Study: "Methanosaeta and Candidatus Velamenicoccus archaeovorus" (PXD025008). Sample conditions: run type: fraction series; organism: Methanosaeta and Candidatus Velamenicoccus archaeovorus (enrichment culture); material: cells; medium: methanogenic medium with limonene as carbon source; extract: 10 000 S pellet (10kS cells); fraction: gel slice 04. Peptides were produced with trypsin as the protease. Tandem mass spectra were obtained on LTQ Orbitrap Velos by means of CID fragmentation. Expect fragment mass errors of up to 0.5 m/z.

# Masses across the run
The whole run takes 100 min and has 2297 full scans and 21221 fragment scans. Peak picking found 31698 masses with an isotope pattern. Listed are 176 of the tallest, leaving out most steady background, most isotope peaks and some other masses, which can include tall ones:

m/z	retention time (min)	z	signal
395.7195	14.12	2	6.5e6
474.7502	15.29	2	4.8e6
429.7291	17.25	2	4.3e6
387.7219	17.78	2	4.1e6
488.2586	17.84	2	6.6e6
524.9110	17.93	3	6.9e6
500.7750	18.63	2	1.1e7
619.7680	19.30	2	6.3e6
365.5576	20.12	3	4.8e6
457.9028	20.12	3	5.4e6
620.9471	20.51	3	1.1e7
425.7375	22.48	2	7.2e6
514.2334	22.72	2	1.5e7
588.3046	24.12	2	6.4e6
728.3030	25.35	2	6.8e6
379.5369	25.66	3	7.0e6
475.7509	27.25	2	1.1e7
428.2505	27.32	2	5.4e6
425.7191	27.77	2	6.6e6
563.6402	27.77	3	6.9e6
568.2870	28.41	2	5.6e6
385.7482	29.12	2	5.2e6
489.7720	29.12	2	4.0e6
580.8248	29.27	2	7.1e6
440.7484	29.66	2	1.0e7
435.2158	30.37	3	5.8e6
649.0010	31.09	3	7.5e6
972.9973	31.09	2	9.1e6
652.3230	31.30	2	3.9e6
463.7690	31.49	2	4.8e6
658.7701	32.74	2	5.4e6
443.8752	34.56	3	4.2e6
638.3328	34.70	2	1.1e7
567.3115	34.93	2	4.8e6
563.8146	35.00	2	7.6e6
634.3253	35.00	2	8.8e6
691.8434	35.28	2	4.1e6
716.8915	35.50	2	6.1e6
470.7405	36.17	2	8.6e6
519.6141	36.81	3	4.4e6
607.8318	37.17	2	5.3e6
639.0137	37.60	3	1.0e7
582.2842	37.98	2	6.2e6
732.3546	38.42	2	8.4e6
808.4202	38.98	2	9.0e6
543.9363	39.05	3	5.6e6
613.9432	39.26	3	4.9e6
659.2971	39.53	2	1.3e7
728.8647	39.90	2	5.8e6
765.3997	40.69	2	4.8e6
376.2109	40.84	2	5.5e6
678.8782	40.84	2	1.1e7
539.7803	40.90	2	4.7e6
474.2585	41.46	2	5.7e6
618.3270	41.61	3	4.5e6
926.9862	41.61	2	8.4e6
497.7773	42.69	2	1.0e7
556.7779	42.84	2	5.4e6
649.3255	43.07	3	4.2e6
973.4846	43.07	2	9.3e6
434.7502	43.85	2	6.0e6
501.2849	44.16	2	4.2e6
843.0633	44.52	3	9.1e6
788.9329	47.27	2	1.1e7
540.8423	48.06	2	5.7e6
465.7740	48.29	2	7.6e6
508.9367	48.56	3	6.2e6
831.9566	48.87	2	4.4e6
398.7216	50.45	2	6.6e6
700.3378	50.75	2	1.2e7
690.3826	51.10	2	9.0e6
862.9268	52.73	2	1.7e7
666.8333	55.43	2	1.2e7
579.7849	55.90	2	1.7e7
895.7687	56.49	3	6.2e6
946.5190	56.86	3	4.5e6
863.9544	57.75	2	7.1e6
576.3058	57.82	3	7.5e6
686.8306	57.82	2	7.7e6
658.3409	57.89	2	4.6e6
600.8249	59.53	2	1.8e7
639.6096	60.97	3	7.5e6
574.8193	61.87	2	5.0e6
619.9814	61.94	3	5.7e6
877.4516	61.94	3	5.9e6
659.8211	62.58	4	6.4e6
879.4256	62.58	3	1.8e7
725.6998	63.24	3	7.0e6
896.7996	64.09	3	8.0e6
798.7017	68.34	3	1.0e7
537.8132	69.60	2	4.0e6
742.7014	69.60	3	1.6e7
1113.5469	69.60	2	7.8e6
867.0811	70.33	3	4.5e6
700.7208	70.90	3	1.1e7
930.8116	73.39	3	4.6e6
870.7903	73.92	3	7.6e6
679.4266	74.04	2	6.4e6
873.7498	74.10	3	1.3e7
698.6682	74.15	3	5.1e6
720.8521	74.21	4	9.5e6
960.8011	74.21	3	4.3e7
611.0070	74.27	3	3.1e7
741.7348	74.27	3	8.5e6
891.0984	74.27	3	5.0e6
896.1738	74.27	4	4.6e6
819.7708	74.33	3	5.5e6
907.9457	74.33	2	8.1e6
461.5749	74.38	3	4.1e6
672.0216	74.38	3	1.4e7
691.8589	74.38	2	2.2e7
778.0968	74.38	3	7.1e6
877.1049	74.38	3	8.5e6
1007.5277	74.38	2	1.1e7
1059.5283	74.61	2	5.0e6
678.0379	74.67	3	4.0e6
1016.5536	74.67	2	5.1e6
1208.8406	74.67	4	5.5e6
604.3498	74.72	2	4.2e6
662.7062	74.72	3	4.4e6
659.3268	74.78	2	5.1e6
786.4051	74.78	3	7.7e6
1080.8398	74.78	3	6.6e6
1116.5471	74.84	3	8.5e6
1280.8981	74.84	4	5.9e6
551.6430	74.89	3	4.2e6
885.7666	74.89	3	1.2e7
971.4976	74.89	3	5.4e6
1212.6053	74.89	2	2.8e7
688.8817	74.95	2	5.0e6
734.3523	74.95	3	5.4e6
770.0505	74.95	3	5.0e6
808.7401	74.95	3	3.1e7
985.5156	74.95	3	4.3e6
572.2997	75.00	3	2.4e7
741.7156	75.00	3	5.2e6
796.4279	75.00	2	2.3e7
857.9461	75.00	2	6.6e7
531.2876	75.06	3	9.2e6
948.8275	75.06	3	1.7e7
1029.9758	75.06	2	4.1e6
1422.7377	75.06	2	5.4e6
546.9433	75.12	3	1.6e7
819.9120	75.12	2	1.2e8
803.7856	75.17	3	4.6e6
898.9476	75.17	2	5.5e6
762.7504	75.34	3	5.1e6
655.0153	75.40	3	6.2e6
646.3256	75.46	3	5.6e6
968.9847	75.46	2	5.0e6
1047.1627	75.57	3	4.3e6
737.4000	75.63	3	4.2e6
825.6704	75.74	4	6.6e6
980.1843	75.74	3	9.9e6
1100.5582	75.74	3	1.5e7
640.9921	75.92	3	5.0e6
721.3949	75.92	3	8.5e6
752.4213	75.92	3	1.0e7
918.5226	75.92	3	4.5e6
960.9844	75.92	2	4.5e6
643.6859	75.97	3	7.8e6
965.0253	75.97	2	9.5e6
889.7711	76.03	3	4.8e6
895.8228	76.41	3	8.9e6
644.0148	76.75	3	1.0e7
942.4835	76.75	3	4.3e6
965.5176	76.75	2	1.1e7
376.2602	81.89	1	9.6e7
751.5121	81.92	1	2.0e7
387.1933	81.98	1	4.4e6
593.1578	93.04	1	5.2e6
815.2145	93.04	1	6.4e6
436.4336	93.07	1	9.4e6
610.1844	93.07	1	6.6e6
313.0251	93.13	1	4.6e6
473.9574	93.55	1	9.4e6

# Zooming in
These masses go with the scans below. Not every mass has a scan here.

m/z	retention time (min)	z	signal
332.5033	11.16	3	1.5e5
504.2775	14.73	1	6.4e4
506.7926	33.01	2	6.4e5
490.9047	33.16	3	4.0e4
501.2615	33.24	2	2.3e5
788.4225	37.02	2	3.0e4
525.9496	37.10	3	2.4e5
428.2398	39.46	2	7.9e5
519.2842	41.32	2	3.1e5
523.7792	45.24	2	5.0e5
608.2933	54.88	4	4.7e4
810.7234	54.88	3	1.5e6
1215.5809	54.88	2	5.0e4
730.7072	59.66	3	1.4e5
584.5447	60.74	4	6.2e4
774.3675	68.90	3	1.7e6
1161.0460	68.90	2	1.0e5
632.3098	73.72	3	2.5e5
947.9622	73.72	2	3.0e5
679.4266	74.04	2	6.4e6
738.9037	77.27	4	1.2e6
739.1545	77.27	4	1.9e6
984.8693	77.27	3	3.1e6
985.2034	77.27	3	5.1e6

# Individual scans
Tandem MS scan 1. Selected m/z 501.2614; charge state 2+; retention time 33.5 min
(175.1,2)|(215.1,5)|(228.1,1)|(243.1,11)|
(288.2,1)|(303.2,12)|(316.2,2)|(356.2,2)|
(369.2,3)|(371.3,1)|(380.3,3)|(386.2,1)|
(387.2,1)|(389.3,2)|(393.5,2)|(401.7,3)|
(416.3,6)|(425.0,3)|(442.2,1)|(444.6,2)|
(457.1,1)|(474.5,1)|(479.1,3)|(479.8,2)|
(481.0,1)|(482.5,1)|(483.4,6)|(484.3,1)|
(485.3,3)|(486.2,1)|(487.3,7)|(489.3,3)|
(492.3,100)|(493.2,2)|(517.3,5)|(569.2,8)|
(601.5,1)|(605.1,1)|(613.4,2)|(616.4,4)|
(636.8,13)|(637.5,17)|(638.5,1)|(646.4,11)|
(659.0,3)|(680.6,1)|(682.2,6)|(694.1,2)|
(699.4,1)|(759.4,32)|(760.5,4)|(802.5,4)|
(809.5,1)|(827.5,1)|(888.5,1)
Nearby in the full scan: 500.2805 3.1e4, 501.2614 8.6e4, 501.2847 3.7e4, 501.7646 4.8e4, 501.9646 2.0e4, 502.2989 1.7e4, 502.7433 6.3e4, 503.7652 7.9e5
Putative peptide: QAWEAIGAR
Conf.: near certain, 99%
Peaks accounted for:
492.3 precursor-H2O++
303.2 y3+
569.2 b5-NH3+
487.3 y5+
416.3 y4+
802.5 y7+
616.4 y6+
369.2 b3-NH3+
401.7 y7++

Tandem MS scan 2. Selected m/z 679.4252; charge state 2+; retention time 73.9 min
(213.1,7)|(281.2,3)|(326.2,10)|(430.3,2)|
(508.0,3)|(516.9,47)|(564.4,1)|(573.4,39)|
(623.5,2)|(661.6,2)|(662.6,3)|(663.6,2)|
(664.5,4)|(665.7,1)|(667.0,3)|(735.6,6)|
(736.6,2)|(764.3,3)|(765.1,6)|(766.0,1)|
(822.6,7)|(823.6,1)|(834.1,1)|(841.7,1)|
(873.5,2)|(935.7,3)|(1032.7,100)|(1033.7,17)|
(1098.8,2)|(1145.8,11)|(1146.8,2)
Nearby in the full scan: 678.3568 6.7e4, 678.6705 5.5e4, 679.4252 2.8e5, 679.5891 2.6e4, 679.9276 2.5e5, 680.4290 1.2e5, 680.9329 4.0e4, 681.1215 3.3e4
Putative peptide: not identified

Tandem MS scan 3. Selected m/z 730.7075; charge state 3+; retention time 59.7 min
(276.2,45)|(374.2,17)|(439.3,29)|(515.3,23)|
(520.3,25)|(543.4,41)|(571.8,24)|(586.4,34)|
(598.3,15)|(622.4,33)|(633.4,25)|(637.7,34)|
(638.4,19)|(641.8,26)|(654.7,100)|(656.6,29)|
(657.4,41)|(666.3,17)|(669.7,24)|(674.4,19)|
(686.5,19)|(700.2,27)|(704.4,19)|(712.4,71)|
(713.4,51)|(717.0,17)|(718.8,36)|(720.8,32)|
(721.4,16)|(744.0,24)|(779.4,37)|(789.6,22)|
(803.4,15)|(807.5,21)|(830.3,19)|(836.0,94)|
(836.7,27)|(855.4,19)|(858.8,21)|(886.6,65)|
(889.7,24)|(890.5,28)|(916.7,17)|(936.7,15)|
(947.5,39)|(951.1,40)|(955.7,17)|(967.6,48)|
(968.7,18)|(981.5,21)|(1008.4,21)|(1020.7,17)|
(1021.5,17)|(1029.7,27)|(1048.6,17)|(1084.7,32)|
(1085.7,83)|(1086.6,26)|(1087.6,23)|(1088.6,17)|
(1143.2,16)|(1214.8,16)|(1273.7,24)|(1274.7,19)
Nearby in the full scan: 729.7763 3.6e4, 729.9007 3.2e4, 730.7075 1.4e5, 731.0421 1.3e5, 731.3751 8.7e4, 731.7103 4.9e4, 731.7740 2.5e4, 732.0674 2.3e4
Putative peptide: RAM[Oxidation]IEDIAILTGGEAITEDR
Conf.: near certain, 99%
Peaks accounted for:
836.0 b16++
886.6 b17++
951.1 b18++
947.5 y9+
779.4 b15++
637.7 y12++
622.4 b11++
890.5 y8+
1029.7 b9+
520.3 y4+
633.4 y5+
571.8 b10++
744.0 b14++
515.3 b9++
704.4 y6+
1048.6 y10+
916.7 b8+

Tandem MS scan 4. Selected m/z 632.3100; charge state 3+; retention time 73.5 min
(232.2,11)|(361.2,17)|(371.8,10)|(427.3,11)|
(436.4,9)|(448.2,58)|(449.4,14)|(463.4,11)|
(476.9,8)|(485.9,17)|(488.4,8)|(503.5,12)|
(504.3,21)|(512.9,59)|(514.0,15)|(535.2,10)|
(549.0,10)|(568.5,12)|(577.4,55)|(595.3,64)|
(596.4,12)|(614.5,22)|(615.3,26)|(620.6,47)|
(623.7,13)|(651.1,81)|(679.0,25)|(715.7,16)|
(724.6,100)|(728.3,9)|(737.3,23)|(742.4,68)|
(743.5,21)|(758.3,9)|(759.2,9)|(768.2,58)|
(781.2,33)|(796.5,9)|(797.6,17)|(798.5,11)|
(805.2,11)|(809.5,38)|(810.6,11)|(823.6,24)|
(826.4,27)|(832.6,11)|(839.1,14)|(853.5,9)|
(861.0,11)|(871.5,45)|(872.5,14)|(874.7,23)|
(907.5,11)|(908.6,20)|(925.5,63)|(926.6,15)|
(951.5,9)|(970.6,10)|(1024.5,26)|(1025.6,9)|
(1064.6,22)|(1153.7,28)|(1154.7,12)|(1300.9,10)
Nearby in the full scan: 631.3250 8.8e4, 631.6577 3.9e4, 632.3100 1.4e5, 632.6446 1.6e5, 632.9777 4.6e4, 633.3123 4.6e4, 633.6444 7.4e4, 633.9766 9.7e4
Putative peptide: QPLTVDGDVVEFFSEGR
Conf.: near certain, 99%
Peaks accounted for:
724.6 b13++
651.1 b12++
742.4 y6+
595.3 y5+
925.5 b9+
512.9 b10++
768.2 b14++
448.2 y4+
577.4 b11++
871.5 y7+
1153.7 b11+
826.4 b8+
1024.5 b10+
679.0 y12++
823.6 b15-H2O++
743.5 y6+ iso1
361.2 y3+
485.9 y8++
926.6 b9+ iso1
449.4 y4+ iso1
872.5 y7+ iso1
1154.7 b11+ iso1
568.5 b11-H2O++
596.4 y5+ iso1
907.5 b9-H2O+
463.4 b9++
232.2 y2+
861.0 b16++
832.6 b15++
535.2 y9++
970.6 y8+
371.8 y6++
728.3 y13++
1025.6 b10+ iso1
853.5 y7-H2O+
436.4 y7++
476.9 y8-H2O++

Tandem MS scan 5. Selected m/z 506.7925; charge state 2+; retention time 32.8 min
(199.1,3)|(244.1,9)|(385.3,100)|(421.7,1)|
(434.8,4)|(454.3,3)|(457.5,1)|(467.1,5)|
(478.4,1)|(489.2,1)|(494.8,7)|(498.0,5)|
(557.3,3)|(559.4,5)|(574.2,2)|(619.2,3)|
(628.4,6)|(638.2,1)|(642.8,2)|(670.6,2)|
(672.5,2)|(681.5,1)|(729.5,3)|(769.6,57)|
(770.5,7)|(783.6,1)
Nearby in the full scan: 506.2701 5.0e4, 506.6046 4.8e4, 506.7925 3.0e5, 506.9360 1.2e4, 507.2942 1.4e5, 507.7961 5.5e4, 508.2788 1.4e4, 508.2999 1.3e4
Putative peptide: SGVPLGGLGAGK
Conf.: very likely, 90%
Peaks accounted for:
385.3 y9++
769.6 y9+
244.1 b3+
770.5 y9+ iso1
559.4 y7+
498.0 precursor-H2O++
434.8 y10++
454.3 b5+
672.5 y8+
681.5 b8+

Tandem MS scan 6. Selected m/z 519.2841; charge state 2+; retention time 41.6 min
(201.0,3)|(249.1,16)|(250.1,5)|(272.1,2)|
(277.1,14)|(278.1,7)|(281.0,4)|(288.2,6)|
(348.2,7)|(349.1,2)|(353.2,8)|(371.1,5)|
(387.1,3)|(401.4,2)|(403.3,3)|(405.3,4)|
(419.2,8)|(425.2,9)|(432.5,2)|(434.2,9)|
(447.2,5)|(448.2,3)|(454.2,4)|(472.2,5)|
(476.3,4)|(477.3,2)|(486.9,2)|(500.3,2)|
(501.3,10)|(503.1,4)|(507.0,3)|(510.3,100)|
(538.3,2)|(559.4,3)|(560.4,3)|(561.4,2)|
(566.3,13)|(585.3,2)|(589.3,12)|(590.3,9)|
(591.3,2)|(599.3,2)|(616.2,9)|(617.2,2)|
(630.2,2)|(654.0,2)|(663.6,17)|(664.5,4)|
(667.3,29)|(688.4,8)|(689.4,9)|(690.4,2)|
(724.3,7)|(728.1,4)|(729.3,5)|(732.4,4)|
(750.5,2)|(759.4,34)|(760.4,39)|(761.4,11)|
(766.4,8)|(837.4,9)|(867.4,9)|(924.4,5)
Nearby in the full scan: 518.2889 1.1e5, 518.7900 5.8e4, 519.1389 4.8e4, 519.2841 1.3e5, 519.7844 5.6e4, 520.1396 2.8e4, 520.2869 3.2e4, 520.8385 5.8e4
Putative peptide: no peptide assigned

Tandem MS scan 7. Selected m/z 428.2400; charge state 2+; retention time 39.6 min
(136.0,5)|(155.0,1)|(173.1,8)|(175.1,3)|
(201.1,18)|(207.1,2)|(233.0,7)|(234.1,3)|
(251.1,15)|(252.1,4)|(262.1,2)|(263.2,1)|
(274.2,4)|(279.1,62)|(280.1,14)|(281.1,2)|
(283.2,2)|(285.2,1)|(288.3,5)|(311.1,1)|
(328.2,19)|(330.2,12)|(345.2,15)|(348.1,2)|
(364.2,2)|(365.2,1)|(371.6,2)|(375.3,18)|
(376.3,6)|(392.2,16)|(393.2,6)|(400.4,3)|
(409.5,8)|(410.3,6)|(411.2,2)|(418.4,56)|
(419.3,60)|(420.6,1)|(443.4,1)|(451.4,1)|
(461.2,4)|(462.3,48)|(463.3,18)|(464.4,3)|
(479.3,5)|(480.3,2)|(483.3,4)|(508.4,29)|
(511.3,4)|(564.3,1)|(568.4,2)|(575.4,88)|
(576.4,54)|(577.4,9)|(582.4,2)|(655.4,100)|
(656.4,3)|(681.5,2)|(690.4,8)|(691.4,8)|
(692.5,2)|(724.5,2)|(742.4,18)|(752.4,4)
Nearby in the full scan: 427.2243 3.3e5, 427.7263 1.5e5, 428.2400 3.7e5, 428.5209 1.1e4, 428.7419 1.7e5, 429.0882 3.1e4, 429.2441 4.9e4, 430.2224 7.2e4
Putative peptide: LSFYAVR
Conf.: near certain, 99%
Peaks accounted for:
655.4 y5+
419.3 precursor-H2O++
508.4 y4+
328.2 y5++ or y3-NH3+
742.4 y6+
201.1 b2+
345.2 y3+
330.2 b3-H2O+
173.1 a2+
136.0 immonium Y
274.2 y2+
511.3 b4+
483.3 a4+
175.1 y1+
656.4 y5+ iso1
582.4 b5+
724.5 y6-H2O+
348.1 b3+

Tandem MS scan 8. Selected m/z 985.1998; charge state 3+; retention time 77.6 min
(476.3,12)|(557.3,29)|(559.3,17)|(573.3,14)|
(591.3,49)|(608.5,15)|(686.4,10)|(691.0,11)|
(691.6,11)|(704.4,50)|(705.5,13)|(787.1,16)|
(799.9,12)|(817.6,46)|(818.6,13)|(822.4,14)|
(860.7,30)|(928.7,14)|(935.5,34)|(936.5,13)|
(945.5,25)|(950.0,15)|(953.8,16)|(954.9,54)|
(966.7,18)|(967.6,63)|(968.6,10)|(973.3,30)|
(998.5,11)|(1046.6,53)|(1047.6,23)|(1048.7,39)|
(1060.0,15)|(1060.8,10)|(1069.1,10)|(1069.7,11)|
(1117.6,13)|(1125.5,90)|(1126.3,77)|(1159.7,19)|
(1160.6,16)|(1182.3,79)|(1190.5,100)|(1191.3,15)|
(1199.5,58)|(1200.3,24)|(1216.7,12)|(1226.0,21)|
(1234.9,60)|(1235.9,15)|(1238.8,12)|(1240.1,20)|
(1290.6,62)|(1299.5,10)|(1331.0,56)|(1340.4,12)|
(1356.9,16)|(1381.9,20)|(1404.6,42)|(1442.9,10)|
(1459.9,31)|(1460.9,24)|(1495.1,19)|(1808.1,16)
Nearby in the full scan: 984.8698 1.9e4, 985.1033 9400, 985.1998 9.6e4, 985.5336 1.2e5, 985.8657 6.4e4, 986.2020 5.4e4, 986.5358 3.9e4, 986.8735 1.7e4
Putative peptide: LGAN[Deamidated]EAPPAIISVFLGDQLTQILDTVEK
Conf.: very likely, 90%
Peaks accounted for:
1125.5 b22++
1182.3 b23++
1290.6 b25++
1234.9 y23++ or b13+
1199.5 y22++
1331.0 b26-H2O++
954.9 b19++
1046.6 y9+
704.4 y6+
591.3 y5+
817.6 y7+
1404.6 b27++
1048.7 b11+
935.5 b10+
1459.9 y13+
860.7 y15++
557.3 b6+
945.5 y8+
1460.9 y13+ iso1
1047.6 y9+ iso1
1226.0 y23-H2O++
1240.1 b24++
1381.9 b14+
1159.7 y10+
1160.6 y10+ iso1
787.1 y14++
1356.9 y25++
953.8 y17++
822.4 b9+
573.3 y5-H2O+
705.5 y6+ iso1
936.5 b10+ iso1
818.6 y7+ iso1
1117.6 b12-H2O+
1216.7 b13-H2O+
476.3 y4+
691.6 b14++
1442.9 y13-NH3+
1069.1 b21++
1299.5 y24++
686.4 y6-H2O+

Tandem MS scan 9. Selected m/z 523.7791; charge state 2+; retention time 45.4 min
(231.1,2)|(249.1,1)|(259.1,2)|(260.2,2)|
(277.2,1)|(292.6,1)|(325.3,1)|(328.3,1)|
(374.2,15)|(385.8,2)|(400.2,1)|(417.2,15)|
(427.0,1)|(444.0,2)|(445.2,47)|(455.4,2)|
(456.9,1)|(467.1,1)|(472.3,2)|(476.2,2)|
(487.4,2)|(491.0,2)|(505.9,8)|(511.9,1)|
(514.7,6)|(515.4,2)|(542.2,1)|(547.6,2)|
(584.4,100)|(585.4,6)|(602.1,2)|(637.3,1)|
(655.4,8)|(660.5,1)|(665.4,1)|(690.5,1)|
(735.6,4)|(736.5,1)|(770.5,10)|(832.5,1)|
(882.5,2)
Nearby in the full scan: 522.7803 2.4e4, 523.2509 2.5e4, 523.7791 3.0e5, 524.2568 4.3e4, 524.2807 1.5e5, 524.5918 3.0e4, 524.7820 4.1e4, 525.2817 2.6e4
Putative peptide: EFDAPLNIK
Conf.: near certain, 99%
Peaks accounted for:
584.4 y5+
445.2 b4-H2O+
374.2 b3-H2O+ or y3+
770.5 y7+
655.4 y6+
514.7 precursor-H2O++
585.4 y5+ iso1
259.1 b2-H2O+
487.4 y4+
882.5 b8-H2O+

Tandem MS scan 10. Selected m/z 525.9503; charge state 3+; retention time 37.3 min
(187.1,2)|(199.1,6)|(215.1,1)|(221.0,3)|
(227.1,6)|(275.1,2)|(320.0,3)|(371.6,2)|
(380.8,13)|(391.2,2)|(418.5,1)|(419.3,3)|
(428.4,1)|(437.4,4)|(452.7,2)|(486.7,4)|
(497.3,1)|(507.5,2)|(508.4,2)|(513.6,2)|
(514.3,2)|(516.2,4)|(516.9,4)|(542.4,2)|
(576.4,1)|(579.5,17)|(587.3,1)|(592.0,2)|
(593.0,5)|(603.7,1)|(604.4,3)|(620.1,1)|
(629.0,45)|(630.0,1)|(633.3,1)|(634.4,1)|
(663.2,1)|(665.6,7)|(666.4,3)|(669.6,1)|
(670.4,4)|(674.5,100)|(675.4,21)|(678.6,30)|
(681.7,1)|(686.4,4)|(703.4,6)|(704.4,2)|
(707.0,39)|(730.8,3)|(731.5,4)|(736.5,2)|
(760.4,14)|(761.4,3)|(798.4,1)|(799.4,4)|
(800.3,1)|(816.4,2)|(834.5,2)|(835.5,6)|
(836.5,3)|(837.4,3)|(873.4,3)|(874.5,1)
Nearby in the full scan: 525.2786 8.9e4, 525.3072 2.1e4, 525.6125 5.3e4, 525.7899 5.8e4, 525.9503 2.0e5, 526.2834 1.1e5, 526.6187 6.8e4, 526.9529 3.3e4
Putative peptide: YGVVNAVLPSGEKDK
Conf.: near certain, 99%
Peaks accounted for:
629.0 y12++
707.0 y14++
678.6 y13++
579.5 y11++
760.4 y7+
380.8 y7++
703.4 b7+
437.4 y8++
516.2 b5-NH3+
486.7 y9++
221.0 b2+
320.0 b3+
761.4 y7+ iso1
873.4 y8+
604.4 b6+
419.3 b4+
816.4 b8+
704.4 b7+ iso1
874.5 y8+ iso1

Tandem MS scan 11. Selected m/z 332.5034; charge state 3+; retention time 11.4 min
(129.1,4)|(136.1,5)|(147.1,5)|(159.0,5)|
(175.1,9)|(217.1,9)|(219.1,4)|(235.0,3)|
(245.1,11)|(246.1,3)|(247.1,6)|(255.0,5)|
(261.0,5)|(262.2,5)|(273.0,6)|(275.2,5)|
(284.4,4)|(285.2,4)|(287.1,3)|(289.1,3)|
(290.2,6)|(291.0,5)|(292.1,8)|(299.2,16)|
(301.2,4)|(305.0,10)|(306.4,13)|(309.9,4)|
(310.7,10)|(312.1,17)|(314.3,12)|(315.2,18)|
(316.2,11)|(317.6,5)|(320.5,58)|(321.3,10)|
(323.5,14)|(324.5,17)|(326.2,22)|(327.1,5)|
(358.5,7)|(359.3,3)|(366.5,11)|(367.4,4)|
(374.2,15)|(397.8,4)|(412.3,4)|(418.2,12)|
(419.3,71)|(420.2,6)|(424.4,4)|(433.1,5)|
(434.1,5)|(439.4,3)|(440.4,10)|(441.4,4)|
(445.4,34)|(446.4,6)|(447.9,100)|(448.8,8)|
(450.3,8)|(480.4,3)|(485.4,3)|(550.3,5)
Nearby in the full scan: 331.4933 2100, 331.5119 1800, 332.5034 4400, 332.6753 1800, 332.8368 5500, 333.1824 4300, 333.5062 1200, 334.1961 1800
Putative peptide: no peptide assigned

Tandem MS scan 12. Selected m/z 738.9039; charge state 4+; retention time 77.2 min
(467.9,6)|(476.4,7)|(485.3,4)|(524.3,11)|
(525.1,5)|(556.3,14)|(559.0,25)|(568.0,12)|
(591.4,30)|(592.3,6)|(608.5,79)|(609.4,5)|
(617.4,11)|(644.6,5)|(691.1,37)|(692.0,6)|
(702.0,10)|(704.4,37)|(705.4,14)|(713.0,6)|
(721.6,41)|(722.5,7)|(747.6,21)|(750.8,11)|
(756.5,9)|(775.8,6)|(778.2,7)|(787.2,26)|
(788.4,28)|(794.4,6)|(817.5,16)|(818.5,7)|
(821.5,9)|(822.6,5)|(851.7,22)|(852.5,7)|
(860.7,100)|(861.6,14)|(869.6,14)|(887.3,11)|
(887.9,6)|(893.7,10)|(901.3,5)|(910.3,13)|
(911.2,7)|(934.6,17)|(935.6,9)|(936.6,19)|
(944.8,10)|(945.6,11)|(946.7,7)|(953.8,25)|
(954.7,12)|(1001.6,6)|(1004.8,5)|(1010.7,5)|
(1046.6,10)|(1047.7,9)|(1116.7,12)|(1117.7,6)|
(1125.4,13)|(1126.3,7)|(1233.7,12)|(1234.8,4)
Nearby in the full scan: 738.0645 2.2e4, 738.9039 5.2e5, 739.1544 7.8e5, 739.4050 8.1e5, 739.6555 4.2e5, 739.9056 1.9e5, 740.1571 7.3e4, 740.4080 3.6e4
Relative to scan 8, the neutral mass is about 0.99 Da lighter. Shared peaks include that scan's y5+, y6+, y7+, y8+, y9+, y14++, y15++ and y17++.
Putative peptide: LGANEAPPAIISVFLGDQLTQILDTVEK
Conf.: near certain, 99%
Peaks accounted for:
860.7 y15++
704.4 y6+
691.1 b14++
591.4 y5+
787.2 y14++
953.8 y17++
747.6 b15++
934.6 b10+
817.5 y7+
556.3 b6+
705.4 y6+ iso1
910.3 y16++
1125.4 b22++
1233.7 b13+
945.6 y8+
702.0 y12++
1046.6 y9+
821.5 b9+
935.6 b10+ iso1
946.7 y8+ iso1
476.4 y4+
818.5 y7+ iso1
592.3 y5+ iso1
822.6 b9+ iso1
1004.8 b20++
485.3 b5+

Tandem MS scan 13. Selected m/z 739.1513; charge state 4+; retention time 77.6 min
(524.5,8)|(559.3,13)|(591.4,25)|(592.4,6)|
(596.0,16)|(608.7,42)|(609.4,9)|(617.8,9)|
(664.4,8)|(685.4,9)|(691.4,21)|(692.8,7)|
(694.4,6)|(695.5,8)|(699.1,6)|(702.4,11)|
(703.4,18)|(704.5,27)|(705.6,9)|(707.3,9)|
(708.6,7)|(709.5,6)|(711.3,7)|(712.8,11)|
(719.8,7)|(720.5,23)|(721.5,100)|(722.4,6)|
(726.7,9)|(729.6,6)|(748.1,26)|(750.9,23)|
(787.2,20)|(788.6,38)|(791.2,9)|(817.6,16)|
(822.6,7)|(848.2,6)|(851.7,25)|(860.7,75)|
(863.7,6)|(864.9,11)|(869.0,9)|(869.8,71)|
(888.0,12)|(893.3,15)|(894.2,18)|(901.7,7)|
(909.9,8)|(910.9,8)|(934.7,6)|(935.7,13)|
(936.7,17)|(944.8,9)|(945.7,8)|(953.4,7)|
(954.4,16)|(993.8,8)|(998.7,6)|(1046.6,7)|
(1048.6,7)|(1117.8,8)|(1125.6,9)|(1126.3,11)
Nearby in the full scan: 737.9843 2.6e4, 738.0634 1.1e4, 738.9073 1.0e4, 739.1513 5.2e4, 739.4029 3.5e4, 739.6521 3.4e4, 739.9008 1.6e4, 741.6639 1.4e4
The same neutral mass as scan 8, in a different charge state and at about the same time. The peaks in common include that scan's b11+, b14++, y5+, y6+, y7+, y9+, y14++ and y15++.
Putative peptide: LGAN[Deamidated]EAPPAIISVFLGDQLTQILDTVEK
Conf.: likely, 75%
Peaks accounted for:
860.7 y15++
704.5 y6+
748.1 b15++
591.4 y5+
691.4 b14++
787.2 y14++
817.6 y7+
935.7 b10+
705.6 y6+ iso1
1117.8 b12-H2O+
822.6 b9+
1048.6 b11+
1046.6 y9+
592.4 y5+ iso1

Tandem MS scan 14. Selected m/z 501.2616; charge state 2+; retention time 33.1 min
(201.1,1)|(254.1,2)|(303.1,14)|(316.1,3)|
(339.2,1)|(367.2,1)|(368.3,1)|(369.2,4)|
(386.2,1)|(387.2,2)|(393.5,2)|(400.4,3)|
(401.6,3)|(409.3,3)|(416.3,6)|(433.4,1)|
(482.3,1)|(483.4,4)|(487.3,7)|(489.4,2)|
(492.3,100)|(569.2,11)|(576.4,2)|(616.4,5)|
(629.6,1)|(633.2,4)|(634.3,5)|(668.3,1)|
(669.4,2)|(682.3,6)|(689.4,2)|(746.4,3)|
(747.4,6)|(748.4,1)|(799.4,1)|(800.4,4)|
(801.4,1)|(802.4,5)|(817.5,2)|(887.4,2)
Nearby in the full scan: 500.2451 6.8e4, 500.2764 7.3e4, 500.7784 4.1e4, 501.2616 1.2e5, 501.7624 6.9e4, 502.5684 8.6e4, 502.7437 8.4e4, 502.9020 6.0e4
Same precursor as scan 1 and at about the same time. The peaks in common include that scan's y3+, y4+, y5+, y6+ and y7+.
Putative peptide: QAWEAIGAR
Conf.: near certain, 99%
Peaks accounted for:
492.3 precursor-H2O++
303.1 y3+
569.2 b5-NH3+
487.3 y5+
682.3 b6-NH3+
416.3 y4+
802.4 y7+
616.4 y6+
369.2 b3-NH3+

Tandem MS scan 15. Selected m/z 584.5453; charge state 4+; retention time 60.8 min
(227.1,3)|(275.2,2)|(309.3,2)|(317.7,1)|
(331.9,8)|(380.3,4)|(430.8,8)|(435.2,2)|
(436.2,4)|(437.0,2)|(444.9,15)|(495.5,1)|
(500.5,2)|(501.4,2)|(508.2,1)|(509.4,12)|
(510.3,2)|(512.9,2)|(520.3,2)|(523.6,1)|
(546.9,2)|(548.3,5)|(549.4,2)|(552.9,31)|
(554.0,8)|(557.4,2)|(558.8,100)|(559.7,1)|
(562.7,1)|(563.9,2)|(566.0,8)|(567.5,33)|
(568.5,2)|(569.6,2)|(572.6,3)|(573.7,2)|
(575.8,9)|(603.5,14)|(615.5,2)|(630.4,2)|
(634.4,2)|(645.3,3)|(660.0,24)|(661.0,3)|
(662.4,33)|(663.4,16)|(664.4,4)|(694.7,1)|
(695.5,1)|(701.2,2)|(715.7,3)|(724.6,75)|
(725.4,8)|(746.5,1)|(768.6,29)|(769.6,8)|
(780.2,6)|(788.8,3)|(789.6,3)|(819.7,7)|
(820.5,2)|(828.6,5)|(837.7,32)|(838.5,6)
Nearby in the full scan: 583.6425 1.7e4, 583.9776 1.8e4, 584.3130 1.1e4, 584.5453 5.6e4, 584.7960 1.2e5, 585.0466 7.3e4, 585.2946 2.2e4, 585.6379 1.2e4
Putative peptide: YRDINPEEIVSQMQEIDKK
Conf.: near certain, 99%
Peaks accounted for:
558.8 y14+++
724.6 y12++
662.4 b5+
837.7 y14++
660.0 y11++
663.4 b5+ iso1
444.9 b7++
603.5 y10++
509.4 b8++
331.9 b5++
566.0 b9++
548.3 b4+
380.3 b6++
645.3 b5-NH3+
435.2 b3+
549.4 b4+ iso1

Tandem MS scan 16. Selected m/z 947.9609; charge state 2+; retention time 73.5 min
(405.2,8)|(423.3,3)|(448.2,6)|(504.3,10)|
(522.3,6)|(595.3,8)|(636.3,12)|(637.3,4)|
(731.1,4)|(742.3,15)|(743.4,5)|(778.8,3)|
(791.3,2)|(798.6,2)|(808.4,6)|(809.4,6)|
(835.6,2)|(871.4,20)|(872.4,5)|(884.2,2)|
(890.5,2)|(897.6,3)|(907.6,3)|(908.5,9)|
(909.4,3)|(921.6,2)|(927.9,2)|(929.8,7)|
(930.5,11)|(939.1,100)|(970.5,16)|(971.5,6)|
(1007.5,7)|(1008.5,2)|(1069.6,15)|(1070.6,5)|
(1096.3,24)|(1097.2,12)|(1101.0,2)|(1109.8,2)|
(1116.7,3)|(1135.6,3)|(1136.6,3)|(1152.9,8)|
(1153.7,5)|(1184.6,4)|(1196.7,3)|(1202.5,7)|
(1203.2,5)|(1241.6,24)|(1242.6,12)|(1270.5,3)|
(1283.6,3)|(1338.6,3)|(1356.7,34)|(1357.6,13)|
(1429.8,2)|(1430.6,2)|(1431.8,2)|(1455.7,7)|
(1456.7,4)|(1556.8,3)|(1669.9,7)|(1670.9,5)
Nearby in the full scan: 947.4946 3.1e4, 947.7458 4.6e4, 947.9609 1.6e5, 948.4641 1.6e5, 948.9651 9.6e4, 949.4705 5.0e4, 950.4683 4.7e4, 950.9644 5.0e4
Same neutral mass as scan 4, in a different charge state and at about the same time. The peaks in common include scan 4's y4+, y5+, y6+, y7+ and y8+.
Putative peptide: QPLTVDGDVVEFFSEGR
Conf.: near certain, 99%
Peaks accounted for:
939.1 precursor-H2O++
1356.7 y12+
1241.6 y11+
871.4 y7+
970.5 y8+
742.3 y6+
1069.6 y9+
1357.6 y12+ iso1
636.3 b6-H2O+
1242.6 y11+ iso1
908.5 b9-NH3+
595.3 y5+
1669.9 y15+
1007.5 b10-NH3+
1455.7 y13+
448.2 y4+
808.4 b8-H2O+
971.5 y8+ iso1
522.3 b5-NH3+
1070.6 y9+ iso1
872.4 y7+ iso1
743.4 y6+ iso1
1670.9 y15+ iso1
1456.7 y13+ iso1
1184.6 y10+
1136.6 b11-NH3+
1135.6 b11-H2O+
1556.8 y14+
1283.6 b12-NH3+
778.8 y14++
1338.6 y12-H2O+
909.4 b9-NH3+ iso1
907.6 b9-H2O+
423.3 b4-NH3+
1008.5 b10-NH3+ iso1
835.6 y15++
1430.6 b13-NH3+
1431.8 b13-NH3+ iso1
1429.8 b13-H2O+

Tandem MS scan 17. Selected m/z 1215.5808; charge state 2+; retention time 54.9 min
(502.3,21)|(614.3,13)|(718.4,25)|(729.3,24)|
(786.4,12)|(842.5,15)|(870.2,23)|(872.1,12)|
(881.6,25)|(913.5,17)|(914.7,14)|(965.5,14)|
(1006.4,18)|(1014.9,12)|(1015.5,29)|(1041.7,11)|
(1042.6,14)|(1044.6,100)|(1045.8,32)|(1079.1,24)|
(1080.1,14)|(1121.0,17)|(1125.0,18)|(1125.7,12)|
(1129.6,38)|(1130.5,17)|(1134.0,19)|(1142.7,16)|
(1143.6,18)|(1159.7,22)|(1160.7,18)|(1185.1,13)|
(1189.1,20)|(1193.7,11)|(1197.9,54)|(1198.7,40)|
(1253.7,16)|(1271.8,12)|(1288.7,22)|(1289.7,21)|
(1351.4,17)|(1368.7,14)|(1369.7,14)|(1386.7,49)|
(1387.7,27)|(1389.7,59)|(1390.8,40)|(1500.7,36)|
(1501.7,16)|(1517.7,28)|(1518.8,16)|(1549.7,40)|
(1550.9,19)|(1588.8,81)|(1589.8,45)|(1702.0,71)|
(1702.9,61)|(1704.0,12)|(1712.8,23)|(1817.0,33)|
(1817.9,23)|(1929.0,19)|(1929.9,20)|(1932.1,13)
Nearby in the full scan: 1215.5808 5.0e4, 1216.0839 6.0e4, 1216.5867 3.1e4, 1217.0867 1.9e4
Putative peptide: ATTKPDDLAQTEDYYTDLELK
Conf.: near certain, 99%
Peaks accounted for:
1044.6 y8+
1588.8 y13+
1702.0 y14+
1702.9 y14+ iso1
1389.7 y11+
1386.7 b13+
1589.8 y13+ iso1
1549.7 b14+
1390.8 y11+ iso1
1129.6 y19++
1500.7 y12-NH3+
1817.0 y15+
1045.8 y8+ iso1
1517.7 y12+
1387.7 b13+ iso1
881.6 y7+
718.4 y6+
729.3 b7+
1079.1 y18++
1817.9 y15+ iso1
1712.8 b15+
1159.7 y9+
1288.7 y10+
502.3 y4+
1289.7 y10+ iso1
1929.9 b17+ iso1
1550.9 b14+ iso1
1929.0 b17+
1160.7 y9+ iso1
913.5 b9+
1518.8 y12+ iso1
1142.7 b11+ or b20++
1253.7 b12-H2O+
1501.7 y12-NH3+ iso1
842.5 b8+
1368.7 b13-H2O+
614.3 b6+
1932.1 y16+
1125.7 b11-NH3+
1271.8 b12+
1041.7 b10+

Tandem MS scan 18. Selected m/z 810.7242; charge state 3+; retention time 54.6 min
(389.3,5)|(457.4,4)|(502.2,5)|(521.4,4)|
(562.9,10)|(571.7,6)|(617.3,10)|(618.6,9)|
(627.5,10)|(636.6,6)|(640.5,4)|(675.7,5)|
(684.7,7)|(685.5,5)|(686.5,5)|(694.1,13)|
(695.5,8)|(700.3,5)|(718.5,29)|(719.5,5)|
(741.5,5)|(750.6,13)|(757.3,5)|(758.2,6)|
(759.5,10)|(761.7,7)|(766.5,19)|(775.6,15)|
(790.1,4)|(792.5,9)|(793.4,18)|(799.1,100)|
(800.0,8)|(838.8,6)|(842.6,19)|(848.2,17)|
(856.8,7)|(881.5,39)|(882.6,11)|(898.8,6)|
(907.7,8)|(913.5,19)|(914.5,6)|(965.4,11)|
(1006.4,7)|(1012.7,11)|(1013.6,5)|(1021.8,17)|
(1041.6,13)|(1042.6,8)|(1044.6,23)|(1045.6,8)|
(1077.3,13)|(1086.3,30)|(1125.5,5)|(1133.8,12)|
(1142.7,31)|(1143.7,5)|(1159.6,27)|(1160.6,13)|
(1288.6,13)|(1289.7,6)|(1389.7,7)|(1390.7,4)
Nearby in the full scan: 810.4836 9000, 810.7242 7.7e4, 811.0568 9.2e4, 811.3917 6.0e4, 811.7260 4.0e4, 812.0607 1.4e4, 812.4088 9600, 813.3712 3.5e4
The same neutral mass as scan 17, in a different charge state and at about the same time. The peaks in common include scan 17's b9+, b10+, y6+, y7+, y8+, y9+, y10+ and y11+.
Putative peptide: ATTKPDDLAQTEDYYTDLELK
Conf.: near certain, 99%
Peaks accounted for:
881.5 y7+
1142.7 b20++
1086.3 b19++
718.5 y6+
1159.6 y9+
1044.6 y8+
842.6 b8+ or y14-H2O++
913.5 b9+
766.5 b14-H2O++
1021.8 b18++
775.6 b14++
1041.6 b10+
1077.3 b19-H2O++
694.1 b13++
1160.6 y9+ iso1
750.6 y12-H2O++
1288.6 y10+
1133.8 b20-H2O++
882.6 y7+ iso1
965.4 b17++
1012.7 b18-H2O++
562.9 b11-H2O++
617.3 y5+
627.5 b12-H2O++
759.5 y12++
907.7 b16++
1045.6 y8+ iso1
695.5 y11++
1042.6 b10+ iso1
1389.7 y11+
1289.7 y10+ iso1
914.5 b9+ iso1
719.5 y6+ iso1
389.3 y3+
521.4 b10++
1390.7 y11+ iso1
457.4 b9++

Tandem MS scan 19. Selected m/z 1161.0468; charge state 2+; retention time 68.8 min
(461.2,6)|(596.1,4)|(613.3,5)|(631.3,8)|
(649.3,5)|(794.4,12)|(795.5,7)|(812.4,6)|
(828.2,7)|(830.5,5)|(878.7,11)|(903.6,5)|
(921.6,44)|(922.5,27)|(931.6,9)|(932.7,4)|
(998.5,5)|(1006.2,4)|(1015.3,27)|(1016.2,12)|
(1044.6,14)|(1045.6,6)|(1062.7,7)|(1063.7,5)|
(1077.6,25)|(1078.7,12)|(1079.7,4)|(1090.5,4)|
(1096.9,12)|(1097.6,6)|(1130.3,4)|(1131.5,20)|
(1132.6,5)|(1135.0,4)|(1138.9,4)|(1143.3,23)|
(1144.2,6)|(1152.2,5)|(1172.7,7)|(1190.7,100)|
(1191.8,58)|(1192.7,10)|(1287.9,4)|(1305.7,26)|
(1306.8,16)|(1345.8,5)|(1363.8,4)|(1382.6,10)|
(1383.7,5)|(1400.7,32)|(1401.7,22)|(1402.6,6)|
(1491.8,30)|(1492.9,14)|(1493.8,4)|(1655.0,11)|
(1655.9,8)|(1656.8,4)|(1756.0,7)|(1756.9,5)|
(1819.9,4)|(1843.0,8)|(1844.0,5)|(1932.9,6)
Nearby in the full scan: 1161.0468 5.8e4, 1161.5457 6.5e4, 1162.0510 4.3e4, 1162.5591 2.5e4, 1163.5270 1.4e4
Putative peptide: EYWSTYWDIRPGTYLAGDK
Conf.: near certain, 99%
Peaks accounted for:
1190.7 y11+
1191.8 y11+ iso1
921.6 y9+
1400.7 b10+
1491.8 y13+
922.5 y9+ iso1
1015.3 y17++
1305.7 y12+
1077.6 y10+
1401.7 b10+ iso1
1131.5 b8+
1306.8 y12+ iso1
1492.9 y13+ iso1
1096.9 y18++
1078.7 y10+ iso1
878.7 y15++
1655.0 y14+
1382.6 b10-H2O+
1843.0 y16+
1172.7 y11-H2O+
1756.0 y15+
812.4 b6-H2O+
461.2 b3-H2O+
830.5 b6+
998.5 b7-H2O+
1152.2 precursor-H2O++
903.6 y9-H2O+
1132.6 b8+ iso1
1756.9 y15+ iso1
649.3 b5-H2O+
1844.0 y16+ iso1
596.1 y11++

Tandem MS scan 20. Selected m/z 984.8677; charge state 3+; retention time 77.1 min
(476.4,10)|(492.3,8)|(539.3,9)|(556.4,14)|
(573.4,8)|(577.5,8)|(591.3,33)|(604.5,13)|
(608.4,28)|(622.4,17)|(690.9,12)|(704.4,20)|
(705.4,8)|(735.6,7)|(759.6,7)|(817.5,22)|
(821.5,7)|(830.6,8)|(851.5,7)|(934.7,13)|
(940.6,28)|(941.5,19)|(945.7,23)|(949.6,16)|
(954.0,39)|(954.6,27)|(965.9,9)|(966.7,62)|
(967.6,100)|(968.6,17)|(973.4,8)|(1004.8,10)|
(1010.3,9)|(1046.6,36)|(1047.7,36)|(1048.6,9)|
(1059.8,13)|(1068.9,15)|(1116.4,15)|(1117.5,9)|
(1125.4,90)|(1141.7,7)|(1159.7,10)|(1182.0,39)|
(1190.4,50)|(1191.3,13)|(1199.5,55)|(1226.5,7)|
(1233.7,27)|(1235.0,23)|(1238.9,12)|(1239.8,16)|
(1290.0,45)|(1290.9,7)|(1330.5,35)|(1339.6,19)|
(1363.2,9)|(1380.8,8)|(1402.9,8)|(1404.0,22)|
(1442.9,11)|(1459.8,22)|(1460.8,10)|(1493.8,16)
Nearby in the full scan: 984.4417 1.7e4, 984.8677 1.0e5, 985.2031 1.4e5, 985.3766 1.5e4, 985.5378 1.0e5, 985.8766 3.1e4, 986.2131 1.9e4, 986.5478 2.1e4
Same neutral mass as scan 12, in a different charge state and at about the same time. Shared peaks include scan 12's b14++, b20++, b22++, y4+, y5+, y6+, y7+ and y9+.
Putative peptide: LGANEAPPAIISVFLGDQLTQILDTVEK
Conf.: near certain, 99%
Peaks accounted for:
1125.4 b22++
1199.5 y22++
1290.0 b25++
954.0 b19++ or y17++
1182.0 b23++
1047.7 b11+
1046.6 y9+
1330.5 b26-H2O++
591.3 y5+
1233.7 b13+
1235.0 y23++
817.5 y7+
1459.8 y13+
1404.0 b27++
704.4 y6+
1339.6 b26++
1493.8 b15+
1116.4 b22-H2O++
1068.9 b21++
556.4 b6+
934.7 b10+
1059.8 b21-H2O++
690.9 b14++
476.4 y4+
1004.8 b20++
1159.7 y10+
1460.8 y13+ iso1
1010.3 y18++
539.3 b6-NH3+
1048.6 b11+ iso1
1380.8 b14+
705.4 y6+ iso1
573.4 y5-H2O+
1402.9 y12+
851.5 y15-H2O++
821.5 b9+

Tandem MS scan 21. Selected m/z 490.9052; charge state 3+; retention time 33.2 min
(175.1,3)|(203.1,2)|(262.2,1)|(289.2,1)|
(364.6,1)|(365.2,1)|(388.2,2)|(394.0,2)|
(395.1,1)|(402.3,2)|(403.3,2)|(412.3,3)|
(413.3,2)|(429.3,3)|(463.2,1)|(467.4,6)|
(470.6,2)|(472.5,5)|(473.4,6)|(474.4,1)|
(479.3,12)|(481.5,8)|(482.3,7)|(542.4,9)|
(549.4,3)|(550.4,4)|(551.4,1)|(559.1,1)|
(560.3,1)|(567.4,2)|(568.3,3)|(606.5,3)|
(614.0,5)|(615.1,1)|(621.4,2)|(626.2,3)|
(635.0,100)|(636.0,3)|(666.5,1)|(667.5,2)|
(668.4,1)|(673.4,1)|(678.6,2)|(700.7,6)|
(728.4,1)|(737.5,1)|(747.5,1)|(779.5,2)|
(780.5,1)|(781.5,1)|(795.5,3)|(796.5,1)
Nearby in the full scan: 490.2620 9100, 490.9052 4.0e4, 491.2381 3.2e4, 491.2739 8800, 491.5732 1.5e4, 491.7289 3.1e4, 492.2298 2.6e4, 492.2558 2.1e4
Putative peptide: AMGQILEEAHESR
Conf.: near certain, 99%
Peaks accounted for:
635.0 y11++
542.4 y9++
606.5 y10++
429.3 y7++
203.1 b2+

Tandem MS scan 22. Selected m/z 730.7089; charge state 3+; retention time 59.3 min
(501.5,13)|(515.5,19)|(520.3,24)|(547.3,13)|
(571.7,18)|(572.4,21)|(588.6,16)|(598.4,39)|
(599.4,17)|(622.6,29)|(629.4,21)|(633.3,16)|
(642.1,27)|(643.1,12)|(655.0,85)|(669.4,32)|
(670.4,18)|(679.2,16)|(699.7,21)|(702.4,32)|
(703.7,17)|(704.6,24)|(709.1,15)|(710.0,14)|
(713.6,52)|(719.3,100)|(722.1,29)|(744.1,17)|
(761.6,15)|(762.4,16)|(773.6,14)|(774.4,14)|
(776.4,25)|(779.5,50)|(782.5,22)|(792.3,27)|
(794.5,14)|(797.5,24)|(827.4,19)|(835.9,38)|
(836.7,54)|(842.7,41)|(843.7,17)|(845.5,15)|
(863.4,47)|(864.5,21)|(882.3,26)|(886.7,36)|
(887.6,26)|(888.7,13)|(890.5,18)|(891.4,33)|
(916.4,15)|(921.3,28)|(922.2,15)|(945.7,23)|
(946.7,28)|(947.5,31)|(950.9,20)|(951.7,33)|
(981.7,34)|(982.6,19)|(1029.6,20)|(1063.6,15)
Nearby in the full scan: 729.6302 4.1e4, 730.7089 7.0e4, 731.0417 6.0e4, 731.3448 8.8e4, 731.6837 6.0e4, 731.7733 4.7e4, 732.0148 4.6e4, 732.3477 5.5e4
Same precursor as scan 3 and at about the same time. Recurring here: scan 3's b15++, b16++, b17++, y4+, y5+, y6+, y8+ and y9+.
Putative peptide: RAM[Oxidation]IEDIAILTGGEAITEDR
Conf.: near certain, 99%
Peaks accounted for:
779.5 b15++
835.9 b16++
886.7 b17++
947.5 y9+
622.6 b11++
704.6 y6+
520.3 y4+
1029.6 b9+
890.5 y8+
744.1 b14++
633.3 y5+
845.5 b7+
916.4 b8+

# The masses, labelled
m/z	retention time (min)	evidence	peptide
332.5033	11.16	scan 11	unlabelled
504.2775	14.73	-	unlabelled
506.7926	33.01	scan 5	SGVPLGGLGAGK
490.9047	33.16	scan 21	AMGQILEEAHESR
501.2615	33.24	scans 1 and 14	QAWEAIGAR
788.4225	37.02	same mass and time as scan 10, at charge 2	YGVVNAVLPSGEKDK
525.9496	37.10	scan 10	YGVVNAVLPSGEKDK
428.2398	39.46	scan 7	LSFYAVR
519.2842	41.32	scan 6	unlabelled
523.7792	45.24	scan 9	EFDAPLNIK
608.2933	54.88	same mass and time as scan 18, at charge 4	ATTKPDDLAQTEDYYTDLELK
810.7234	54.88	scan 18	ATTKPDDLAQTEDYYTDLELK
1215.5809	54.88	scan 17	ATTKPDDLAQTEDYYTDLELK
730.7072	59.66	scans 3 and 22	RAM[Oxidation]IEDIAILTGGEAITEDR
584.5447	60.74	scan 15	YRDINPEEIVSQMQEIDKK
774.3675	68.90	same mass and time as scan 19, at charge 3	EYWSTYWDIRPGTYLAGDK
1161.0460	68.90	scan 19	EYWSTYWDIRPGTYLAGDK
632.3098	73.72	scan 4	QPLTVDGDVVEFFSEGR
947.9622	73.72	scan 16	QPLTVDGDVVEFFSEGR
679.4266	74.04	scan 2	unlabelled
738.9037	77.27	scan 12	LGANEAPPAIISVFLGDQLTQILDTVEK
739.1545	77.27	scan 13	LGAN[Deamidated]EAPPAIISVFLGDQLTQILDTVEK (uncertain)
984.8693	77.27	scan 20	LGANEAPPAIISVFLGDQLTQILDTVEK
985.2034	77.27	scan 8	LGAN[Deamidated]EAPPAIISVFLGDQLTQILDTVEK